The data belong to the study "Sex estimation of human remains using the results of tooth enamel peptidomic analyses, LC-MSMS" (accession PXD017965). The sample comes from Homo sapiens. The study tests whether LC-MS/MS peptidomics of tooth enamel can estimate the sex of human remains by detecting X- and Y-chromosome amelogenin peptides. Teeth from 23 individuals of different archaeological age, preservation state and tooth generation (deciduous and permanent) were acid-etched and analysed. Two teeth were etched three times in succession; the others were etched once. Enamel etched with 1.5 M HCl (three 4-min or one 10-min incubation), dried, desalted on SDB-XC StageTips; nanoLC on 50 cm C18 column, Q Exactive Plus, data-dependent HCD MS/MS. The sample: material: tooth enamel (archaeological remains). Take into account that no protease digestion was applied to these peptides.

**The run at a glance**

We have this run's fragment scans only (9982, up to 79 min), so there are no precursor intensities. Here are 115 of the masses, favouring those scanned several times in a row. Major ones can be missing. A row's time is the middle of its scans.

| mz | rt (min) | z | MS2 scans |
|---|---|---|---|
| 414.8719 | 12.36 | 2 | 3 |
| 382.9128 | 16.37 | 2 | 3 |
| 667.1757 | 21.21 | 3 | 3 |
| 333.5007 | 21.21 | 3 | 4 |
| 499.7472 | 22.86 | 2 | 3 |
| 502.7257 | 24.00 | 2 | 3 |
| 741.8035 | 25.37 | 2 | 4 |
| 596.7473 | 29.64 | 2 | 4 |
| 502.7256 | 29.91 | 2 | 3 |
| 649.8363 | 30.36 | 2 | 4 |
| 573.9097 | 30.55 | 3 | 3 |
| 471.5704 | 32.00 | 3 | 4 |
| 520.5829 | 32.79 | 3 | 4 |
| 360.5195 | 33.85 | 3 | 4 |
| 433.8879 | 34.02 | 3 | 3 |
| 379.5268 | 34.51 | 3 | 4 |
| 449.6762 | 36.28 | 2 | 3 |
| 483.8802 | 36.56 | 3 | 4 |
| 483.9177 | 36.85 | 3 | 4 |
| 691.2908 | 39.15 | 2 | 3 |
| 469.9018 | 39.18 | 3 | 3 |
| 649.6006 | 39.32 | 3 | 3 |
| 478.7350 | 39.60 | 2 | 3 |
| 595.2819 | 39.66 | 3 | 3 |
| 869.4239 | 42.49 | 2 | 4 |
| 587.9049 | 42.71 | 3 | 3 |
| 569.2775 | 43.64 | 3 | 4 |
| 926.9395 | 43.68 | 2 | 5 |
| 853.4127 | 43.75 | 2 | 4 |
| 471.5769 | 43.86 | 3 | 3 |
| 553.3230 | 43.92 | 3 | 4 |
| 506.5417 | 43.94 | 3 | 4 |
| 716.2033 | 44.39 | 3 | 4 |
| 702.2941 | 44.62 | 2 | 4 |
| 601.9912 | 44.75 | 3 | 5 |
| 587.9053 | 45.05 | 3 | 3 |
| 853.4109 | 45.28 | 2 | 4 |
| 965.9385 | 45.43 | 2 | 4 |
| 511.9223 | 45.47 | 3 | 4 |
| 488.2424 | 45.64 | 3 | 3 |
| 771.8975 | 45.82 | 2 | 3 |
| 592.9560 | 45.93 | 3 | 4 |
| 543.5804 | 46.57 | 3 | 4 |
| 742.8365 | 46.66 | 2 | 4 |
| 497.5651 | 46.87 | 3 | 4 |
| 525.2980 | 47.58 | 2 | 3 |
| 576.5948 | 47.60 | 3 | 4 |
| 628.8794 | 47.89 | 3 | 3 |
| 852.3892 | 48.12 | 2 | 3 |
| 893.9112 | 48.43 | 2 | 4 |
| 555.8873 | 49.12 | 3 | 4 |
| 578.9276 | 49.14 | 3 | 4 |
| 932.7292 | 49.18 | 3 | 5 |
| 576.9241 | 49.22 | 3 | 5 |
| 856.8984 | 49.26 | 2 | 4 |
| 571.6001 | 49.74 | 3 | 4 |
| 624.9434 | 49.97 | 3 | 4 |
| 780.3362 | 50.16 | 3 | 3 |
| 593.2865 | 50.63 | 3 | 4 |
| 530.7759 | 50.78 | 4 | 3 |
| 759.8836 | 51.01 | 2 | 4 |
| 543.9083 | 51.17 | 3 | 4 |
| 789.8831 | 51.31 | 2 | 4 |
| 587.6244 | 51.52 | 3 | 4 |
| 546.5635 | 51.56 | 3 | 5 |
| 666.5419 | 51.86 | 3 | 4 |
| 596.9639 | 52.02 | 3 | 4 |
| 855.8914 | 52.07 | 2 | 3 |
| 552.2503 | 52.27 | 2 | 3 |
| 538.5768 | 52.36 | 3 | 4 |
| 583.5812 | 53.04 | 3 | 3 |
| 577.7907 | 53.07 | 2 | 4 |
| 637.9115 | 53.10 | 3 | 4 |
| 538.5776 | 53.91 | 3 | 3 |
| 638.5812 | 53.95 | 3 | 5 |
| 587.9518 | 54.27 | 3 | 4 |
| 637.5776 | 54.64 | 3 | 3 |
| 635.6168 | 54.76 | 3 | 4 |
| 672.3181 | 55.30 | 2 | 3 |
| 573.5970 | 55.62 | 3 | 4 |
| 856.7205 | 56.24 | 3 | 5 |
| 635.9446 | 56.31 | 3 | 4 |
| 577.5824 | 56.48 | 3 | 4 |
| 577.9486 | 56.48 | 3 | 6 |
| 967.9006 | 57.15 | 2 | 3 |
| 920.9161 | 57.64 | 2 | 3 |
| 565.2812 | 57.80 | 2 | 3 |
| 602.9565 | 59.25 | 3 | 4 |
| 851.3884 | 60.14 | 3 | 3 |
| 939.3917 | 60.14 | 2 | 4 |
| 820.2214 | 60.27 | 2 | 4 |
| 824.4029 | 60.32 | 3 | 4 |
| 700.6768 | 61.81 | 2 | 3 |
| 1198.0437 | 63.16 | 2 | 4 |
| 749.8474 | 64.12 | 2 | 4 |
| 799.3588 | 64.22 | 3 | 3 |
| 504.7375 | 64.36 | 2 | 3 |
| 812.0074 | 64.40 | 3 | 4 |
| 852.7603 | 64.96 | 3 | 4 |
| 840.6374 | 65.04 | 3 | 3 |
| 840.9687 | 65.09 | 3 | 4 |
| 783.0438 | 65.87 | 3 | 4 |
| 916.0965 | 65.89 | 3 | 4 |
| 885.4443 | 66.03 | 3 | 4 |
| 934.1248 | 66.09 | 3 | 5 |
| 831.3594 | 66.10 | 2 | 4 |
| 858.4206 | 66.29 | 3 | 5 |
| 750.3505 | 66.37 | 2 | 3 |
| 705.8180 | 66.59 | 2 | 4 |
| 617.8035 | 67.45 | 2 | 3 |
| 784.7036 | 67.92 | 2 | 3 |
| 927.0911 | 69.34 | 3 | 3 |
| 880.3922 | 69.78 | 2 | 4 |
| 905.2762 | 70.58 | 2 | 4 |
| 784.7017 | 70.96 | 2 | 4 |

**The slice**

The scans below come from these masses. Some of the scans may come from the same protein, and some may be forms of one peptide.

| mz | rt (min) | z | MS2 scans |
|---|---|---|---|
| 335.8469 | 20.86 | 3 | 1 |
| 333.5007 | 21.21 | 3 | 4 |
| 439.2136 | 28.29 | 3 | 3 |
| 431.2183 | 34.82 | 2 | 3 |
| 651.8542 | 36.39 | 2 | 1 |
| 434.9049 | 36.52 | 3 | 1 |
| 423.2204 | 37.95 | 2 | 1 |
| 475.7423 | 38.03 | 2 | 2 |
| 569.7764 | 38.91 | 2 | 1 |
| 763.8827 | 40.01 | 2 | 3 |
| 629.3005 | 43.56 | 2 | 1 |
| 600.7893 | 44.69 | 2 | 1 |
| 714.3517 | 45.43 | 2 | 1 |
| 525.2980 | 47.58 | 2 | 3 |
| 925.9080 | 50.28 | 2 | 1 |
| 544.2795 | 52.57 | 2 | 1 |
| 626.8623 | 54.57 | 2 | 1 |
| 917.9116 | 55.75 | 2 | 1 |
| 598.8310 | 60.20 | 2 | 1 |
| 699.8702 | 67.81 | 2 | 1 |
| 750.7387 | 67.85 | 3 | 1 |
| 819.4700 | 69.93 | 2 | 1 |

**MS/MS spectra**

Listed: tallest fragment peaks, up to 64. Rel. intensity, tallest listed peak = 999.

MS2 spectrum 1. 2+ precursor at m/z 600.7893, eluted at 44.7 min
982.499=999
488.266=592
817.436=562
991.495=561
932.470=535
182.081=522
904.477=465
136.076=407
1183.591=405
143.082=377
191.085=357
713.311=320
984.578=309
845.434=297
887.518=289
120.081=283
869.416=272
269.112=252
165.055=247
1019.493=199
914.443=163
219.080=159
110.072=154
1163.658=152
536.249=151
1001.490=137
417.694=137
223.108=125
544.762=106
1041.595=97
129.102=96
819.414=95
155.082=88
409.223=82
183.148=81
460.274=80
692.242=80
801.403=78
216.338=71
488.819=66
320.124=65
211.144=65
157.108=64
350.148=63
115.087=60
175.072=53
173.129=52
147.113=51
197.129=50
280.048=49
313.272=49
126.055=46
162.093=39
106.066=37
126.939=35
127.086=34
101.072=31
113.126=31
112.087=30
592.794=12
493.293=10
Assigned peaks:
- y1 +Y, 182.081
- y2 +S, 269.112
- y6, 713.311
- y7 +R, 869.416
- y8 +I, 982.499
- b2 +SM, 219.080
- b4 +IR, 488.266
- b7 +PPY, 845.434
- b8 +S, 932.470
- b9 +S, 1019.493
- b9-H2O, 1001.490
- a2, 191.085
- a7, 817.436
- a8, 904.477
- int. SS, 175.072
- imm(R-NH3), 112.087
- imm(Y), 136.076
Candidate: SMIRPPYSSY (prob. 0.99)

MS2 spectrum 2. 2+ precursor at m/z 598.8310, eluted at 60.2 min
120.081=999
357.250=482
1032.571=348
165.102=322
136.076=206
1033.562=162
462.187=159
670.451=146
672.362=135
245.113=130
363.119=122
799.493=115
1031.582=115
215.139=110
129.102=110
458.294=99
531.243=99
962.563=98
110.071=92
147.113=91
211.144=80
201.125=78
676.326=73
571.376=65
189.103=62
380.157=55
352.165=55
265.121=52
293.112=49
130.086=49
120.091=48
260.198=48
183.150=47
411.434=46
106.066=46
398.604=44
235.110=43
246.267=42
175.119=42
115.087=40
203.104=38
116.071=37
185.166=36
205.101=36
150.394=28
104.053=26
Assigned peaks:
- y1 +K, 147.113
- y2 +L, 260.198
- y3 +P, 357.250
- y4 +T, 458.294
- y5 +L, 571.376
- y6 +V, 670.451
- y7 +E, 799.493
- y8 +Y, 962.563
- b2 +FS, 235.110
- y1-H2O, 129.102
- y1-NH3, 130.086
- y9-H2O, 1031.582
- y9-NH3, 1032.571
- b3-H2O, 380.157
- int. PL-CO, 183.150
- int. PL, 211.144
- int. LT, 215.139
- int. YE-CO, 265.121
- int. YE, 293.112
- imm(F), 120.081
- imm(Y), 136.076
Candidate: FSYEVLTPLK (prob. 0.99)

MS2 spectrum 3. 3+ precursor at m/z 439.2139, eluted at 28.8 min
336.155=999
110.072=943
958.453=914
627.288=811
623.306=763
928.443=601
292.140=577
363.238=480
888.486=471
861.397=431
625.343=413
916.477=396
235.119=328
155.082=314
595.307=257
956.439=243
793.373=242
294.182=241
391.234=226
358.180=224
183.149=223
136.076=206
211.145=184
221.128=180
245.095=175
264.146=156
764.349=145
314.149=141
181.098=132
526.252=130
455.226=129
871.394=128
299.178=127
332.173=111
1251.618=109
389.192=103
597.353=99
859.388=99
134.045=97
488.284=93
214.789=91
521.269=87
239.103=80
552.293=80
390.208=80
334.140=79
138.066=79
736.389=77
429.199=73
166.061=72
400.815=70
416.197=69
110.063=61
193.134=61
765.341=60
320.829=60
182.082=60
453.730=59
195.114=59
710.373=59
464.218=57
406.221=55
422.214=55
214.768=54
Assigned peaks:
- y1 +Y, 182.082
- y2 +G, 239.103
- y3 +P, 336.155
- y6 +PGH, 627.288
- y6^2, 314.149
- y7 +H, 764.349
- y8 +P, 861.397
- y9 +P, 958.453
- b2 +M(ox)P, 245.095
- b3 +L, 358.180
- b4 +P, 455.226
- b5 +P, 552.293
- b8^2 +HPG, 422.214
- b2-CH4SO, 181.098
- b3-CH4SO, 294.182
- b4-CH4SO, 391.234
- b5-CH4SO, 488.284
- b6-CH4SO, 625.343
- b9-CH4SO, 916.477
- int. HPG, 292.140
- int. PPH, 332.173
- int. PHPG, 389.192
- int. HPGH, 429.199
- int. PHPGH, 526.252
- int. PPHPGH, 623.306
- imm(H), 110.072
- imm(Y), 136.076
Candidate: M(ox)PLPPHPGHPGY (prob. 0.99)

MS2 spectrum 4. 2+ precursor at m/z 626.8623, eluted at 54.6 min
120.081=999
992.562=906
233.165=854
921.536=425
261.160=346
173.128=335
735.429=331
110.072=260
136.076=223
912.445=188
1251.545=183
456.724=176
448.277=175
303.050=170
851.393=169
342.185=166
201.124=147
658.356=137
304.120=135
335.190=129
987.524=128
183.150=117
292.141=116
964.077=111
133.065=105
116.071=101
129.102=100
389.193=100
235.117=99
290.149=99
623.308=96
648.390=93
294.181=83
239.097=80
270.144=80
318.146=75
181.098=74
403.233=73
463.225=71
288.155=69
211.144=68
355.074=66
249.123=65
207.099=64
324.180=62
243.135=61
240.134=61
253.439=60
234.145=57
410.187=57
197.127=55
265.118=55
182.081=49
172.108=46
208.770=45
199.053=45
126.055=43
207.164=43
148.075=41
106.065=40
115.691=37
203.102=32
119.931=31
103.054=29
Assigned peaks:
- y2 +SK, 234.145
- y3 +T, 335.190
- y4 +L, 448.277
- y6 +TV, 648.390
- y7 +S, 735.429
- y9 +SV, 921.536
- y10 +A, 992.562
- b2 +FL, 261.160
- y1-H2O, 129.102
- a2, 233.165
- int. TV-CO, 173.128
- int. TV, 201.124
- int. VST-H2O, 270.144
- int. VST, 288.155
- imm(F), 120.081
Candidate: FLASVSTVLTSK (prob. 0.99)

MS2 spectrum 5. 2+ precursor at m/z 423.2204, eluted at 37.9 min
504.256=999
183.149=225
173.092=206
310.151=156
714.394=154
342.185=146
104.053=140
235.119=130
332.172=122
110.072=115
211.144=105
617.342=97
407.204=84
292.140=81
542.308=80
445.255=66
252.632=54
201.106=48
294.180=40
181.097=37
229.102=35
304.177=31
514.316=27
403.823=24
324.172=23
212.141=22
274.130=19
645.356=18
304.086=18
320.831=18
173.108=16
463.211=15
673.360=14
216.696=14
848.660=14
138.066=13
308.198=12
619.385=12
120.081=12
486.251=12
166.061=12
Assigned peaks:
- y2 +PG, 173.092
- y3 +H, 310.151
- y4 +P, 407.204
- y5 +P, 504.256
- y5^2, 252.632
- y6 +L, 617.342
- y7 +P, 714.394
- b2 +MP, 229.102
- b3 +L, 342.185
- y3-H2O, 292.140
- b3-H2O, 324.172
- a2, 201.106
- int. PL-CO, 183.149
- int. PL, 211.144
- int. PH, 235.119
- int. PLP, 308.198
- int. PPH, 332.172
- int. LPPH, 445.255
- int. PLPPH, 542.308
- imm(M), 104.053
- imm(H), 110.072
Candidate: MPLPPHPG (prob. 0.99)

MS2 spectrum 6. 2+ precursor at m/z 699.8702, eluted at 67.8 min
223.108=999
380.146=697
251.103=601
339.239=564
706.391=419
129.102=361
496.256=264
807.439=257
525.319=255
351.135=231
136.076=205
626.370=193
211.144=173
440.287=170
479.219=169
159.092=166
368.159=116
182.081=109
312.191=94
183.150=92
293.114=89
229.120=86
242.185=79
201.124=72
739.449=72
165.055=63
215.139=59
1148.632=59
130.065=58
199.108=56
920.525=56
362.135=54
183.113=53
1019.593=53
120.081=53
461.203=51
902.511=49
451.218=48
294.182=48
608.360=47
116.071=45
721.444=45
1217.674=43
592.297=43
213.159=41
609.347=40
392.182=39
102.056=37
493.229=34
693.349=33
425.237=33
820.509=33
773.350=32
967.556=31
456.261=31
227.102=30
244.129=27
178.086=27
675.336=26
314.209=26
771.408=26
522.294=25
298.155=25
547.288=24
Assigned peaks:
- y1 +Y, 182.081
- y2 +W, 368.159
- y3 +K, 496.256
- y4 +L, 609.347
- y5 +P, 706.391
- y6 +T, 807.439
- y7 +L, 920.525
- y8 +V, 1019.593
- y9 +E, 1148.632
- b2 +SY, 251.103
- b3 +E, 380.146
- b4 +V, 479.219
- b5 +L, 592.297
- b6 +T, 693.349
- y7-H2O, 902.511
- b3-H2O, 362.135
- b4-H2O, 461.203
- b6-H2O, 675.336
- a2, 223.108
- a4, 451.218
- int. PL-CO, 183.150
- int. TP, 199.108
- int. EV-CO, 201.124
- int. PL, 211.144
- int. VL, 213.159
- int. LT, 215.139
- int. EV, 229.120
- int. LK, 242.185
- int. YE, 293.114
- int. LTP-H2O, 294.182
- int. LTP, 312.191
- int. VLT, 314.209
- int. PLK, 339.239
- int. YEV, 392.182
- int. TPLK, 440.287
- int. PLKW, 525.319
- imm(E), 102.056
- imm(Y), 136.076
- imm(W), 159.092
Candidate: SYEVLTPLKWY (prob. 0.99)

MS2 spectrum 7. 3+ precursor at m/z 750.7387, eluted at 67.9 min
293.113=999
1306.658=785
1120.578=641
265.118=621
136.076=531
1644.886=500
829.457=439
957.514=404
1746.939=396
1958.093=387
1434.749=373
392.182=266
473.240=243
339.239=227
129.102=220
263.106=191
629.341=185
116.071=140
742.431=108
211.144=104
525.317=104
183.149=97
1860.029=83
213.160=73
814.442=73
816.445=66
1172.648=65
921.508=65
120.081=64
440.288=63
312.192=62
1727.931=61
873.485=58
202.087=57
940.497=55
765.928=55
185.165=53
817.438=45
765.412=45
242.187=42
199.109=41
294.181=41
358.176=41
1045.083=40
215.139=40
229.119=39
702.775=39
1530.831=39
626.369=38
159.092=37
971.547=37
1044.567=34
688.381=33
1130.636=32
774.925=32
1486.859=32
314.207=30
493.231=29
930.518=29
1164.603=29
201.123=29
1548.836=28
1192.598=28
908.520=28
Assigned peaks:
- y1 +P, 116.071
- y4 +PPY, 473.240
- y5 +R, 629.341
- y6 +I, 742.431
- y7 +S, 829.457
- y8 +Q, 957.514
- y9 +Y, 1120.578
- y10 +W, 1306.658
- y11 +K, 1434.749
- y13 +PL, 1644.886
- y16 +VLT, 1958.093
- b2 +YE, 293.113
- b3 +V, 392.182
- b7, 816.445
- y3-H2O, 358.176
- y8-NH3, 940.497
- y12-H2O^2, 765.412
- y13-NH3^2, 814.442
- y14-H2O, 1727.931
- y15-NH3^2, 921.508
- a2, 265.118
- int. PL-CO, 183.149
- int. VL-CO, 185.165
- int. TP, 199.109
- int. SI, 201.123
- int. PL, 211.144
- int. VL, 213.160
- int. LT, 215.139
- int. EV, 229.119
- int. LK, 242.187
- int. LTP-H2O, 294.181
- int. LTP, 312.192
- int. VLT, 314.207
- int. PLK, 339.239
- int. TPLK, 440.288
- int. PLKW, 525.317
- int. PLKWY, 688.381
- imm(Y), 136.076
- imm(W), 159.092
Candidate: YEVLTPLKWYQSIRPPYP (prob. 0.99)

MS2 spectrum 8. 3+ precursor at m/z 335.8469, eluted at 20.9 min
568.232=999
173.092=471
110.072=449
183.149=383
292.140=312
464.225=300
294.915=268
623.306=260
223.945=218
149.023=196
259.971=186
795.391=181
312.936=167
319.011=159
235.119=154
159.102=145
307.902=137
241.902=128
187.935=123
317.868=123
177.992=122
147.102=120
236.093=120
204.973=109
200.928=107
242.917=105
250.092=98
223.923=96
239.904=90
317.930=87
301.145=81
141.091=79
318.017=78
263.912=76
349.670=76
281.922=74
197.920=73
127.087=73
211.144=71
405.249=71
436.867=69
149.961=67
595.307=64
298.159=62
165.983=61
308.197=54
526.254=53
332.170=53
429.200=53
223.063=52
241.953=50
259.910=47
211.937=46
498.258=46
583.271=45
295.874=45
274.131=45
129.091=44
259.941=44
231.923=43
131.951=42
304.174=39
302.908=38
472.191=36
Assigned peaks:
- y2 +PG, 173.092
- y5 +PGH, 464.225
- y6^2 +H, 301.145
- y7^2 +P, 349.670
- y8 +P, 795.391
- b2 +PL, 211.144
- b3 +P, 308.197
- b4 +P, 405.249
- y3-H2O, 292.140
- a2, 183.149
- int. PPH, 332.170
- int. HPGH, 429.200
- int. PHPGH, 526.254
- int. PPHPGH, 623.306
- imm(H), 110.072
Candidate: PLPPHPGHPG (prob. 0.99)

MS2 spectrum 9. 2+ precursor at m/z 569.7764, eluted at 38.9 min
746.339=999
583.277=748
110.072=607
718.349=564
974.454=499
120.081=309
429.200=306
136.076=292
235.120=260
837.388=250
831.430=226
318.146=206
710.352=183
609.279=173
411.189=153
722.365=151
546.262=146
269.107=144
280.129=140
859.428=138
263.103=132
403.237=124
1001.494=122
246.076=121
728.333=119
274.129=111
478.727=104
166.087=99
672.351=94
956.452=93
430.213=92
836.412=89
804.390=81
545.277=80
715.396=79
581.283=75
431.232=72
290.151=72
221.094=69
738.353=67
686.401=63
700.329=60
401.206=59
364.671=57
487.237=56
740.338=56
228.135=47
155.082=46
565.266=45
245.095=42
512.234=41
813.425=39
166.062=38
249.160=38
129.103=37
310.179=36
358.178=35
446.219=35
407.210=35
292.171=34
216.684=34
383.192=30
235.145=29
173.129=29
Assigned peaks:
- y1 +F, 166.087
- y2 +N, 280.129
- y6, 710.352
- y9 +PGH, 1001.494
- b2 +HP, 235.120
- b4 +GH, 429.200
- b6 +PG, 583.277
- b7 +Y, 746.339
- b8 +I, 859.428
- b8^2, 430.213
- b9^2 +N, 487.237
- y2-NH3, 263.103
- b3-H2O, 274.129
- b4-H2O, 411.189
- b6-H2O, 565.266
- b7-H2O, 728.333
- b7-H2O^2, 364.671
- b9-NH3^2, 478.727
- a4, 401.206
- a7, 718.349
- a8, 831.430
- int. PG, 155.082
- int. GY, 221.094
- int. IN, 228.135
- int. PGY, 318.146
- int. PGYI, 431.232
- int. PGHPG, 446.219
- int. PGYIN, 545.277
- int. PGHPGY, 609.279
- imm(H), 110.072
- imm(F), 120.081
- imm(Y), 136.076
Candidate: HPGHPGYINF (prob. 0.99)

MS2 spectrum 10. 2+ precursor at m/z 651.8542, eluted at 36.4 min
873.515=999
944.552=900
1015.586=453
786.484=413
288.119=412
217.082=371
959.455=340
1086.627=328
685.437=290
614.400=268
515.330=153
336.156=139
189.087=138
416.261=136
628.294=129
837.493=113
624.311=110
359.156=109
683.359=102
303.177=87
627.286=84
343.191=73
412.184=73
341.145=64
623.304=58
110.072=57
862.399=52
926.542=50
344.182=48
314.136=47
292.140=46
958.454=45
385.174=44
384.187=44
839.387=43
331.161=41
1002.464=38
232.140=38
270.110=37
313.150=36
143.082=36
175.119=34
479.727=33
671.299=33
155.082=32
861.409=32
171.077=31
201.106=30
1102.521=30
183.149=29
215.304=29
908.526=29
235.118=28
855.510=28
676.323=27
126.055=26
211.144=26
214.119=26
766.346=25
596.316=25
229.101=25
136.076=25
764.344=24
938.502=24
Assigned peaks:
- y1 +R, 175.119
- y2 +G, 232.140
- y3 +A, 303.177
- y4 +I, 416.261
- y5 +V, 515.330
- y6 +V, 614.400
- y7 +A, 685.437
- y8 +T, 786.484
- y9 +S, 873.515
- y10 +A, 944.552
- y11 +A, 1015.586
- y12 +A, 1086.627
- b2 +SE, 217.082
- b3 +A, 288.119
- b4 +A, 359.156
- y9-H2O, 855.510
- y10-H2O, 926.542
- b3-H2O, 270.110
- b4-H2O, 341.145
- b5-H2O, 412.184
- b8-H2O, 671.299
- a2, 189.087
- a4, 331.161
- int. AA, 143.082
- int. AAA, 214.119
Candidate: SEAAASTAVVIAGR (prob. 0.99)

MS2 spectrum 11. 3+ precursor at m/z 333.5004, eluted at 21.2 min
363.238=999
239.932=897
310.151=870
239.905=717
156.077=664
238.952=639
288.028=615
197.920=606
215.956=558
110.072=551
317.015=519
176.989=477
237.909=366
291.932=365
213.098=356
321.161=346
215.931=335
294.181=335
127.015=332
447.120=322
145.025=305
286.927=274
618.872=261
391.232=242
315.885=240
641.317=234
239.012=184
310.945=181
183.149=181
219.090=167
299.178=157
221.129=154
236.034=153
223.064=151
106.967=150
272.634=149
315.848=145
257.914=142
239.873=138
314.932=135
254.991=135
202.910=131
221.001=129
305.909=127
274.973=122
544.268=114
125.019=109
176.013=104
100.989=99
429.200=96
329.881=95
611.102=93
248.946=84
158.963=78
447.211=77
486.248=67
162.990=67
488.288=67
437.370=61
Compared with scan 3, this peptide measures about 317.14 Da lighter. Shifted by that mass: that scan's y6 to 310.151 (y3 here), y7 to 447.211 (y4 here), y8 to 544.268 (y5 here), y9 to 641.317 (y6 here).
Assigned peaks:
- y1 +H, 156.077
- y2 +G, 213.098
- y3 +P, 310.151
- y4 +H, 447.211
- y5 +P, 544.268
- y5^2, 272.634
- y6 +P, 641.317
- y6^2, 321.161
- y4-H2O, 429.200
- b3-CH4SO, 294.181
- b4-CH4SO, 391.232
- b5-CH4SO, 488.288
- int. PPHPG, 486.248
- imm(H), 110.072
Candidate: M(ox)PLPPHPGH (prob. 0.99)

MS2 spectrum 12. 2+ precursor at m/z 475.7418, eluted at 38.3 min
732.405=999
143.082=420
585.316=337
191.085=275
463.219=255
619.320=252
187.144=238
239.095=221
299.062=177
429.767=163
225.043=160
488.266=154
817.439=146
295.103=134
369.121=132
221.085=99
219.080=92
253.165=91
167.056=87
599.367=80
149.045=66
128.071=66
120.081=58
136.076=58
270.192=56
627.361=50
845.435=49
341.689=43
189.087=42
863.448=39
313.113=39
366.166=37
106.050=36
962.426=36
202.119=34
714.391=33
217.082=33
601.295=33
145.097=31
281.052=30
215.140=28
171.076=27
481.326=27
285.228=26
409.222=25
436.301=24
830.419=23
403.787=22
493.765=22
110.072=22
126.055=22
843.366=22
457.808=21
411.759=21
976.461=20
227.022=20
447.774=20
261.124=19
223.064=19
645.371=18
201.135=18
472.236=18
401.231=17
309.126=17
Relative to scan 1, the neutral mass is about 250.10 Da lighter. Shared peaks include scan 1's b2, b4 and b7. Shifted by that mass: that scan's y6 to 463.219 (y4 here), y7 to 619.320 (y5 here), y8 to 732.405 (y6 here).
Assigned peaks:
- y1 +S, 106.050
- y3 +PY, 366.166
- y4 +P, 463.219
- y5 +R, 619.320
- y6 +I, 732.405
- y7 +M, 863.448
- b2 +SM, 219.080
- b4 +IR, 488.266
- b5 +P, 585.316
- b6^2 +P, 341.689
- b7 +Y, 845.435
- y6-H2O, 714.391
- a2, 191.085
- a7, 817.439
- int. PY, 261.124
- int. IR, 270.192
- int. MIR, 401.231
- imm(Y), 136.076
Candidate: SMIRPPYS (prob. 0.99)

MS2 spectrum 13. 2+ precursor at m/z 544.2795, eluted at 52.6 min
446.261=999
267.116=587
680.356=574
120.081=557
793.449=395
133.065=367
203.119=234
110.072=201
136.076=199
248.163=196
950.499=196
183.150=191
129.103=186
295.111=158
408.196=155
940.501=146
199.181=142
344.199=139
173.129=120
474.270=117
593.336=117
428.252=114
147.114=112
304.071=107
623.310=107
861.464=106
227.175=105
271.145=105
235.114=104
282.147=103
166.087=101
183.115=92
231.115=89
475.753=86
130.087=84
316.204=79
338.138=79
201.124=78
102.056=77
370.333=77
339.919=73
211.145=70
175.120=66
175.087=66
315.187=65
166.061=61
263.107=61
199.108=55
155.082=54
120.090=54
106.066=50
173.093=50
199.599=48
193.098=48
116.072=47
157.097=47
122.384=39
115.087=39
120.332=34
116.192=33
Assigned peaks:
- y1 +K, 147.114
- y2 +T, 248.163
- y4 +PT, 446.261
- y5 +F, 593.336
- y6 +S, 680.356
- y7 +L, 793.449
- y8 +F, 940.501
- b2 +M(ox)F, 295.111
- b3 +L, 408.196
- y1-H2O, 129.103
- y1-NH3, 130.087
- y4-H2O, 428.252
- b2-CH4SO, 231.115
- b3-CH4SO, 344.199
- a2, 267.116
- int. LS-CO, 173.129
- int. LS-H2O, 183.115
- int. PT, 199.108
- int. LS, 201.124
- imm(F), 120.081
Candidate: M(ox)FLSFPTTK (prob. 0.99)

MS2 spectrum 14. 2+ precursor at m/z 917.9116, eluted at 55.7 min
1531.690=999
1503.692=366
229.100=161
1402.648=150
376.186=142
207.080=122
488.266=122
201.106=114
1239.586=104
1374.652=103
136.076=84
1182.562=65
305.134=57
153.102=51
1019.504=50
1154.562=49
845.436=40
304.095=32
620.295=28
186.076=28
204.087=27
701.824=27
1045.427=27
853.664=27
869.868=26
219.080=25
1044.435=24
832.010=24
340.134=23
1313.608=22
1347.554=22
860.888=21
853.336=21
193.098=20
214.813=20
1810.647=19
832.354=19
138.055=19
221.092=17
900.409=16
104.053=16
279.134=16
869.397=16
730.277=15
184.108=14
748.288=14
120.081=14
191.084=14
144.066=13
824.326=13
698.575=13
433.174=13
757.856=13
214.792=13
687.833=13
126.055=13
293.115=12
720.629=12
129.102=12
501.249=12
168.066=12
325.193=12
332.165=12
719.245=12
Relative to scan 1, the neutral mass is about 634.24 Da heavier. Recurring here: that scan's b2, b4, b7 and b9. Shifted by that mass: that scan's y6 to 1347.554 (y12 here).
Assigned peaks:
- y2 +MG, 207.080
- y4 +EP, 433.174
- y12, 1347.554
- b2 +SM, 219.080
- b3 +I, 332.165
- b4 +R, 488.266
- b7 +PPY, 845.436
- b9 +SS, 1019.504
- b10 +Y, 1182.562
- b11 +G, 1239.586
- b11^2, 620.295
- b12 +Y, 1402.648
- b12^2, 701.824
- b13 +E, 1531.690
- b9-H2O^2, 501.249
- a2, 191.084
- a10, 1154.562
- a12, 1374.652
- a13, 1503.692
- int. YG-CO, 193.098
- int. PM-CO, 201.106
- int. YG, 221.092
- int. PM, 229.100
- int. YE, 293.115
- imm(M), 104.053
- imm(Y), 136.076
Candidate: SMIRPPYSSYGYEPMG (prob. 0.99)

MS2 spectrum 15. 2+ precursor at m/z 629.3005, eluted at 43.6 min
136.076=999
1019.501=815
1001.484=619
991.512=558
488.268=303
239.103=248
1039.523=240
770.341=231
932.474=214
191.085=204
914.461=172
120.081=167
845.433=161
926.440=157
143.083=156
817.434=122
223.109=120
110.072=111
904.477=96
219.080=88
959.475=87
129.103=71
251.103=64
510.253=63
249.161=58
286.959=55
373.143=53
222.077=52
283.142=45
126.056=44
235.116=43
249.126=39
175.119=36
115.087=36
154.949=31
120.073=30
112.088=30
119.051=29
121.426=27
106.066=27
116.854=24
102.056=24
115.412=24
Against scan 1, the neutral mass is about 57.02 Da heavier. Recurring here: that scan's b2, b4, b7, b8 and b9. Shifted by that mass: that scan's y1 to 239.103 (y2 here), y6 to 770.341 (y7 here), y7 to 926.440 (y8 here), y8 to 1039.523 (y9 here).
Assigned peaks:
- y2 +YG, 239.103
- y7, 770.341
- y8 +R, 926.440
- y9 +I, 1039.523
- b2 +SM, 219.080
- b4 +IR, 488.268
- b7 +PPY, 845.433
- b8 +S, 932.474
- b9 +S, 1019.501
- b9^2, 510.253
- b8-H2O, 914.461
- b9-H2O, 1001.484
- a2, 191.085
- a8, 904.477
- a9, 991.512
- int. YS-CO, 223.109
- int. YS, 251.103
- imm(R-NH3), 112.088
- imm(Y), 136.076
Candidate: SMIRPPYSSYG (prob. 0.99)

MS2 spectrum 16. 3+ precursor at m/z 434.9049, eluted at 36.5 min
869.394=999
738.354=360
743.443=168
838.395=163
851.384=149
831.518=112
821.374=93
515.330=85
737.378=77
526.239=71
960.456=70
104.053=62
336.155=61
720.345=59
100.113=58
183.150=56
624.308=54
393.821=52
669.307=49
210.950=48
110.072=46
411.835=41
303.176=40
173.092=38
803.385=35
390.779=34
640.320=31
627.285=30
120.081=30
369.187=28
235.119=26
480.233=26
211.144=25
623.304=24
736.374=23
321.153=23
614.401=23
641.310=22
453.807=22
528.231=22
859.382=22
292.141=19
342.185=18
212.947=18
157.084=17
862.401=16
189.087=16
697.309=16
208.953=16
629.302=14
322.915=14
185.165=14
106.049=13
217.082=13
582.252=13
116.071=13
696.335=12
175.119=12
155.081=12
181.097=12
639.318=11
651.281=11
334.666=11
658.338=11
Same neutral mass as scan 10, at another charge and at about the same time. The peaks in common include scan 10's b2, y1, y3, y5 and y6.
Assigned peaks:
- y1 +R, 175.119
- y3 +AG, 303.176
- y5 +VI, 515.330
- y6 +V, 614.401
- b2 +SE, 217.082
- a2, 189.087
Candidate: SEAAASTAVVIAGR (prob. 0.90)

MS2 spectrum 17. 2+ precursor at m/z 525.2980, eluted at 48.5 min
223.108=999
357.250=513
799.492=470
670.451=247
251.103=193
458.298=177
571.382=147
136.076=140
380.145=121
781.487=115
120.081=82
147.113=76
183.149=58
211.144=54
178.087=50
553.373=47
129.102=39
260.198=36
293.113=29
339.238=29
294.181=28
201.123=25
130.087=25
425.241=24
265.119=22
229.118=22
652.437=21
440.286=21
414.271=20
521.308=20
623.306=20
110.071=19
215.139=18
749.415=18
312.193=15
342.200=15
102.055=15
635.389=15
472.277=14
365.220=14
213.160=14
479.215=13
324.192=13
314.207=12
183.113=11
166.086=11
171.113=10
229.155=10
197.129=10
Relative to scan 2, the neutral mass is about 147.07 Da lighter. Recurring here: scan 2's y1, y2, y3, y4, y5, y6 and y7.
Assigned peaks:
- y1 +K, 147.113
- y2 +L, 260.198
- y3 +P, 357.250
- y4 +T, 458.298
- y5 +L, 571.382
- y6 +V, 670.451
- y7 +E, 799.492
- b2 +SY, 251.103
- b3 +E, 380.145
- b4 +V, 479.215
- y1-H2O, 129.102
- y1-NH3, 130.087
- y3-H2O, 339.238
- y4-H2O, 440.286
- y5-H2O, 553.373
- y6-H2O, 652.437
- y7-H2O, 781.487
- a2, 223.108
- int. PL-CO, 183.149
- int. LT-H2O, 197.129
- int. EV-CO, 201.123
- int. PL, 211.144
- int. VL, 213.160
- int. LT, 215.139
- int. EV, 229.118
- int. YE-CO, 265.119
- int. YE, 293.113
- int. LTP-H2O, 294.181
- int. LTP, 312.193
- int. VLT, 314.207
- int. EVL-H2O, 324.192
- int. EVL, 342.200
- imm(E), 102.055
- imm(Y), 136.076
Candidate: SYEVLTPLK (prob. 0.99)

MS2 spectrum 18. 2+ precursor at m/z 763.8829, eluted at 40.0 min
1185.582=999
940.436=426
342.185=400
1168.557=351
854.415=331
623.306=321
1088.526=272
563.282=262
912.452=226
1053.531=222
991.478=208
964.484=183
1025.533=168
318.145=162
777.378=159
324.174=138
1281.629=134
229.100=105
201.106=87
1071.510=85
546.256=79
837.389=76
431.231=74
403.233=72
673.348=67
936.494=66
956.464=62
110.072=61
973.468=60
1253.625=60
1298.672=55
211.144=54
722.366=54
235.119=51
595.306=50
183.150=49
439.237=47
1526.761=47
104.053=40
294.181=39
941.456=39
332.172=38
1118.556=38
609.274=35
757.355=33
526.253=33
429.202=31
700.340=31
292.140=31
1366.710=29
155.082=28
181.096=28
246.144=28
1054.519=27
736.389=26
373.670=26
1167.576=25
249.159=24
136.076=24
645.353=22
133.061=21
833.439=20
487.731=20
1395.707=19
Compared with scan 5, the neutral mass is about 681.32 Da heavier. Recurring here: that scan's b2 and b3. Shifted by that mass: scan 5's y2 to 854.415 (y8 here), y3 to 991.478 (y9 here), y4 to 1088.526 (y10 here), y5 to 1185.582 (y11 here), y6 to 1298.672 (y12 here).
Assigned peaks:
- y1 +N, 133.061
- y2 +I, 246.144
- y5 +PGY, 563.282
- y6 +H, 700.340
- y7 +G, 757.355
- y8 +P, 854.415
- y9 +H, 991.478
- y10 +P, 1088.526
- y11 +P, 1185.582
- y12 +L, 1298.672
- y13 +P, 1395.707
- b2 +MP, 229.100
- b3 +L, 342.185
- b4 +P, 439.237
- b6 +PH, 673.348
- b9 +PGH, 964.484
- b11 +PG, 1118.556
- b12 +Y, 1281.629
- y5-NH3, 546.256
- y8-NH3, 837.389
- y9-NH3^2, 487.731
- y10-NH3, 1071.510
- y11-NH3, 1168.557
- b3-H2O, 324.174
- a2, 201.106
- a6, 645.353
- a12, 1253.625
- prec, 1526.761
- int. PG, 155.082
- int. PL-CO, 183.150
- int. PL, 211.144
- int. PH, 235.119
- int. HPG, 292.140
- int. PGY, 318.145
- int. PPH, 332.172
- int. HPGH, 429.202
- int. PGYI, 431.231
- int. PHPGH, 526.253
- int. PGHPGY, 609.274
- int. PPHPGH, 623.306
- imm(M), 104.053
- imm(H), 110.072
- imm(Y), 136.076
Candidate: MPLPPHPGHPGYIN (prob. 0.99)

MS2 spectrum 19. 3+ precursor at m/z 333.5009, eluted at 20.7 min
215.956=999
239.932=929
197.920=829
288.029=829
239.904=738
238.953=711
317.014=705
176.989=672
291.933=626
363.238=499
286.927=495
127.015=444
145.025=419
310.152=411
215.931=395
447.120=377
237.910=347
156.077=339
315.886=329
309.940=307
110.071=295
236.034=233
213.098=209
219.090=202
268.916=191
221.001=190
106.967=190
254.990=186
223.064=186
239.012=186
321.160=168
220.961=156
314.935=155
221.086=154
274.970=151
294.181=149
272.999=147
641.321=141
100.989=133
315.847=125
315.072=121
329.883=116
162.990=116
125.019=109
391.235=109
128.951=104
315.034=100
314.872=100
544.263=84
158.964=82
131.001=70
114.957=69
The same precursor as scan 11. The peaks in common include scan 11's y1, y2, y3, y5, y6 and y6^2.
Assigned peaks:
- y1 +H, 156.077
- y2 +G, 213.098
- y3 +P, 310.152
- y5 +PH, 544.263
- y6 +P, 641.321
- y6^2, 321.160
- b3-CH4SO, 294.181
- b4-CH4SO, 391.235
- imm(H), 110.071
Candidate: M(ox)PLPPHPGH (prob. 0.90)

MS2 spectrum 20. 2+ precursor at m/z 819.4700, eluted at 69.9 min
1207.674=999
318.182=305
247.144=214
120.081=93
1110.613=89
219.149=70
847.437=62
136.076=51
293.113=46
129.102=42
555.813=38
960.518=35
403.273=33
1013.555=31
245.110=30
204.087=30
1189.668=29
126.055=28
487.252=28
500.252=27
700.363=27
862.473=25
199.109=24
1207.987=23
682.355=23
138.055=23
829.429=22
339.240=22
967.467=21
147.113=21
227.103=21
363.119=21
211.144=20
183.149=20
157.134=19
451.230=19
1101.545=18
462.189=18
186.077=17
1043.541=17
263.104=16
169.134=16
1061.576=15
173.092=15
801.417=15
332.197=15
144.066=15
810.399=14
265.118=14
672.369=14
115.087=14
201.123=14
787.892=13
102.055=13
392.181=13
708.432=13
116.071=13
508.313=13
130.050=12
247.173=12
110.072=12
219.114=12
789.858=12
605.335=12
Assigned peaks:
- y1 +K, 147.113
- y4 +FLT, 508.313
- y6 +SI, 708.432
- y9 +SFA, 1013.555
- y10 +P, 1110.613
- y10^2, 555.813
- y11 +P, 1207.674
- b2 +VF, 247.144
- b3 +A, 318.182
- y1-H2O, 129.102
- y11-H2O, 1189.668
- a2, 219.149
- int. IP-CO, 183.149
- int. SI, 201.123
- int. IP, 211.144
- int. FA, 219.114
- int. FAI, 332.197
- int. PPSFA, 500.252
- imm(F), 120.081
Candidate: VFAIPPSFASIFLTK (prob. 0.98)

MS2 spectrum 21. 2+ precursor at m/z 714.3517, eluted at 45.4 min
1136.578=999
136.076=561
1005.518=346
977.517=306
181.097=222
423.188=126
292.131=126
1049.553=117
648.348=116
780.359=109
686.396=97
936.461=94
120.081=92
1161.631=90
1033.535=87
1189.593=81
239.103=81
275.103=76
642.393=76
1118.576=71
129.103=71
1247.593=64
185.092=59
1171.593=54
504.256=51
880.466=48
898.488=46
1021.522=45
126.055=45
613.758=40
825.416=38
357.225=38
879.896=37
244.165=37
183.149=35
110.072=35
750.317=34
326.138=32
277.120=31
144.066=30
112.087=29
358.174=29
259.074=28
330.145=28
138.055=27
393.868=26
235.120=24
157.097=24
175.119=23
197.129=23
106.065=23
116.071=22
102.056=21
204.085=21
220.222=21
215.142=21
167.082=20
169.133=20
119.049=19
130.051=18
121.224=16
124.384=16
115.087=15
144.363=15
Assigned peaks:
- y2 +YG, 239.103
- y3 +S, 326.138
- y4 +P, 423.188
- y7 +PPY, 780.359
- y8 +R, 936.461
- y9 +I, 1049.553
- y10 +S, 1136.578
- b2 +YQ, 292.131
- b5 +SIR, 648.348
- b8 +PPY, 1005.518
- y10-H2O, 1118.576
- b2-NH3, 275.103
- b10-H2O, 1171.593
- a8, 977.517
- int. PS-CO, 157.097
- int. PS-H2O, 167.082
- int. PS, 185.092
- int. SIR, 357.225
- imm(R-NH3), 112.087
- imm(Y), 136.076
Candidate: YQSIRPPYPSYG (prob. 0.99)

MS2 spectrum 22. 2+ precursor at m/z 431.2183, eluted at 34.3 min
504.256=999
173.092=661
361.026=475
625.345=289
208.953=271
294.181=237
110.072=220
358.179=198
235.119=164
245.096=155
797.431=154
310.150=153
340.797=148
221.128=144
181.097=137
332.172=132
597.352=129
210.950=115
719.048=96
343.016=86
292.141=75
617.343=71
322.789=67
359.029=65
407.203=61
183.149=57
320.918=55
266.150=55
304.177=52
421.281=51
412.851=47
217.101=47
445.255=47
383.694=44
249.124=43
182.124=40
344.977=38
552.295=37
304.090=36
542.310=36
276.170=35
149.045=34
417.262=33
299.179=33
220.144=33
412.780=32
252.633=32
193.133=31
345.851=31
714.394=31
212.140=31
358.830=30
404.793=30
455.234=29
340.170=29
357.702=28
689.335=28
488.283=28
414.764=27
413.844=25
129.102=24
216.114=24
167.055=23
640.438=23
Against scan 5, this peptide measures about 16.00 Da heavier. The peaks in common include that scan's y2, y3, y4, y5, y5^2, y6 and y7. Moved by the same mass: scan 5's b2 to 245.096, b3 to 358.179.
Assigned peaks:
- y2 +PG, 173.092
- y3 +H, 310.150
- y4 +P, 407.203
- y5 +P, 504.256
- y5^2, 252.633
- y6 +L, 617.343
- y7 +P, 714.394
- y7^2, 357.702
- b2 +M(ox)P, 245.096
- b3 +L, 358.179
- b4 +P, 455.234
- b6 +PH, 689.335
- y3-H2O, 292.141
- b2-CH4SO, 181.097
- b3-CH4SO, 294.181
- b3-H2O, 340.170
- b6-CH4SO, 625.345
- a2, 217.101
- int. PH, 235.119
- int. PPH, 332.172
- int. LPPH, 445.255
- int. PLPPH, 542.310
- imm(H), 110.072
Candidate: M(ox)PLPPHPG (prob. 0.99)

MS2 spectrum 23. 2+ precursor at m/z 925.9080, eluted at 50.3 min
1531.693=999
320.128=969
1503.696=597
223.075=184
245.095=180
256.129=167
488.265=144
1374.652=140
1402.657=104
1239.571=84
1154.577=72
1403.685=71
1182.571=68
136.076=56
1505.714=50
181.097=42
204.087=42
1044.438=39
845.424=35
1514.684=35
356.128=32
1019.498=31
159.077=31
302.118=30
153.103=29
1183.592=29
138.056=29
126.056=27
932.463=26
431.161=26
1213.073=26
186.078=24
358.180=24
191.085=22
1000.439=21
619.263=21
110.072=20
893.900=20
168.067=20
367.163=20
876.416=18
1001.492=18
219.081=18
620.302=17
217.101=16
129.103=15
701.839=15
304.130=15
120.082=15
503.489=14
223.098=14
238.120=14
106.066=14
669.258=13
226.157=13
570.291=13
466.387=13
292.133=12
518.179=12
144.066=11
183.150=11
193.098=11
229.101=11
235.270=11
Relative to scan 14, this peptide measures about 15.99 Da heavier. Shared peaks include scan 14's b7, b9, b10, b11, b11^2, b12, b12^2 and b13. Shifted by that mass: scan 14's y2 to 223.075.
Assigned peaks:
- y2 +M(ox)G, 223.075
- y3 +P, 320.128
- y6 +GYE, 669.258
- b2 +SM, 219.081
- b4 +IR, 488.265
- b7 +PPY, 845.424
- b8 +S, 932.463
- b9 +S, 1019.498
- b10 +Y, 1182.571
- b11 +G, 1239.571
- b11^2, 620.302
- b12 +Y, 1402.657
- b12^2, 701.839
- b13 +E, 1531.693
- y2-CH4SO, 159.077
- y3-CH4SO, 256.129
- y3-H2O, 302.118
- y4-H2O, 431.161
- b9-H2O, 1001.492
- b13-NH3, 1514.684
- a2, 191.085
- a12, 1374.652
- a13, 1503.696
- int. PM(ox)-CO, 217.101
- int. PM(ox), 245.095
- imm(Y), 136.076
Candidate: SMIRPPYSSYGYEPM(ox)G (prob. 0.99)

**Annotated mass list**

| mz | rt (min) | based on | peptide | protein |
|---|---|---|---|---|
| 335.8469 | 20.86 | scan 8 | PLPPHPGHPG | AMELX (or a close relative) |
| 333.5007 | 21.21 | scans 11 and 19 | M(ox)PLPPHPGH | AMELX (or a close relative) |
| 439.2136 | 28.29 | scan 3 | M(ox)PLPPHPGHPGY | AMELX (or a close relative) |
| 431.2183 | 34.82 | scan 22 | M(ox)PLPPHPG | AMELX (or a close relative) |
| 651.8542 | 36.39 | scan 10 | SEAAASTAVVIAGR | SERPINC1 |
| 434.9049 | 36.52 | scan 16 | SEAAASTAVVIAGR | SERPINC1 |
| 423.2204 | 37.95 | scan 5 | MPLPPHPG | AMELX (or a close relative) |
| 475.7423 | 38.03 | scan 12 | SMIRPPYS | AMELY |
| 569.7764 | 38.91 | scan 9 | HPGHPGYINF | AMELX (or a close relative) |
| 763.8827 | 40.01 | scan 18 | MPLPPHPGHPGYIN | AMELX (or a close relative) |
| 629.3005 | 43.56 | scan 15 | SMIRPPYSSYG | AMELY |
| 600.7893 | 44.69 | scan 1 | SMIRPPYSSY | AMELY |
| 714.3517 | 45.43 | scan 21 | YQSIRPPYPSYG | AMELX |
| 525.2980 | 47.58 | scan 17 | SYEVLTPLK | AMELX |
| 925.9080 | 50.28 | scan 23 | SMIRPPYSSYGYEPM(ox)G | AMELY |
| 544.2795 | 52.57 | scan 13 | M(ox)FLSFPTTK | HBA1 (or a close relative) |
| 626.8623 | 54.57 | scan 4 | FLASVSTVLTSK | HBA1 (or a close relative) |
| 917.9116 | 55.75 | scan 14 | SMIRPPYSSYGYEPMG | AMELY |
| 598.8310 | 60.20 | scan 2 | FSYEVLTPLK | AMELX |
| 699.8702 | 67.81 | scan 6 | SYEVLTPLKWY | AMELX |
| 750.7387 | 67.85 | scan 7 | YEVLTPLKWYQSIRPPYP | AMELX |
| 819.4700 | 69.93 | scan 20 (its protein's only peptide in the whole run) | VFAIPPSFASIFLTK | IGHM (or a close relative) (rests on one peptide) |

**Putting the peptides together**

- Scans 1, 12, 14, 15 and 23: 4 peptides of Amelogenin, Y isoform (AMELY, Q99218). These scans cover residues 58-73 of its 206 residues.
- Scans 2, 3, 5, 6, 7, 8, 9, 11, 17, 18, 19, 21 and 22: 11 peptides of Amelogenin, X isoform (AMELX, Q99217). These scans cover residues 17-53 of its 191 residues. 6 of the peptides could also come from a close relative.
- Scans 4 and 13: 2 peptides of Hemoglobin subunit alpha (HBA1, P69905). These scans cover residues 33-41 and 129-140 of its 142 residues.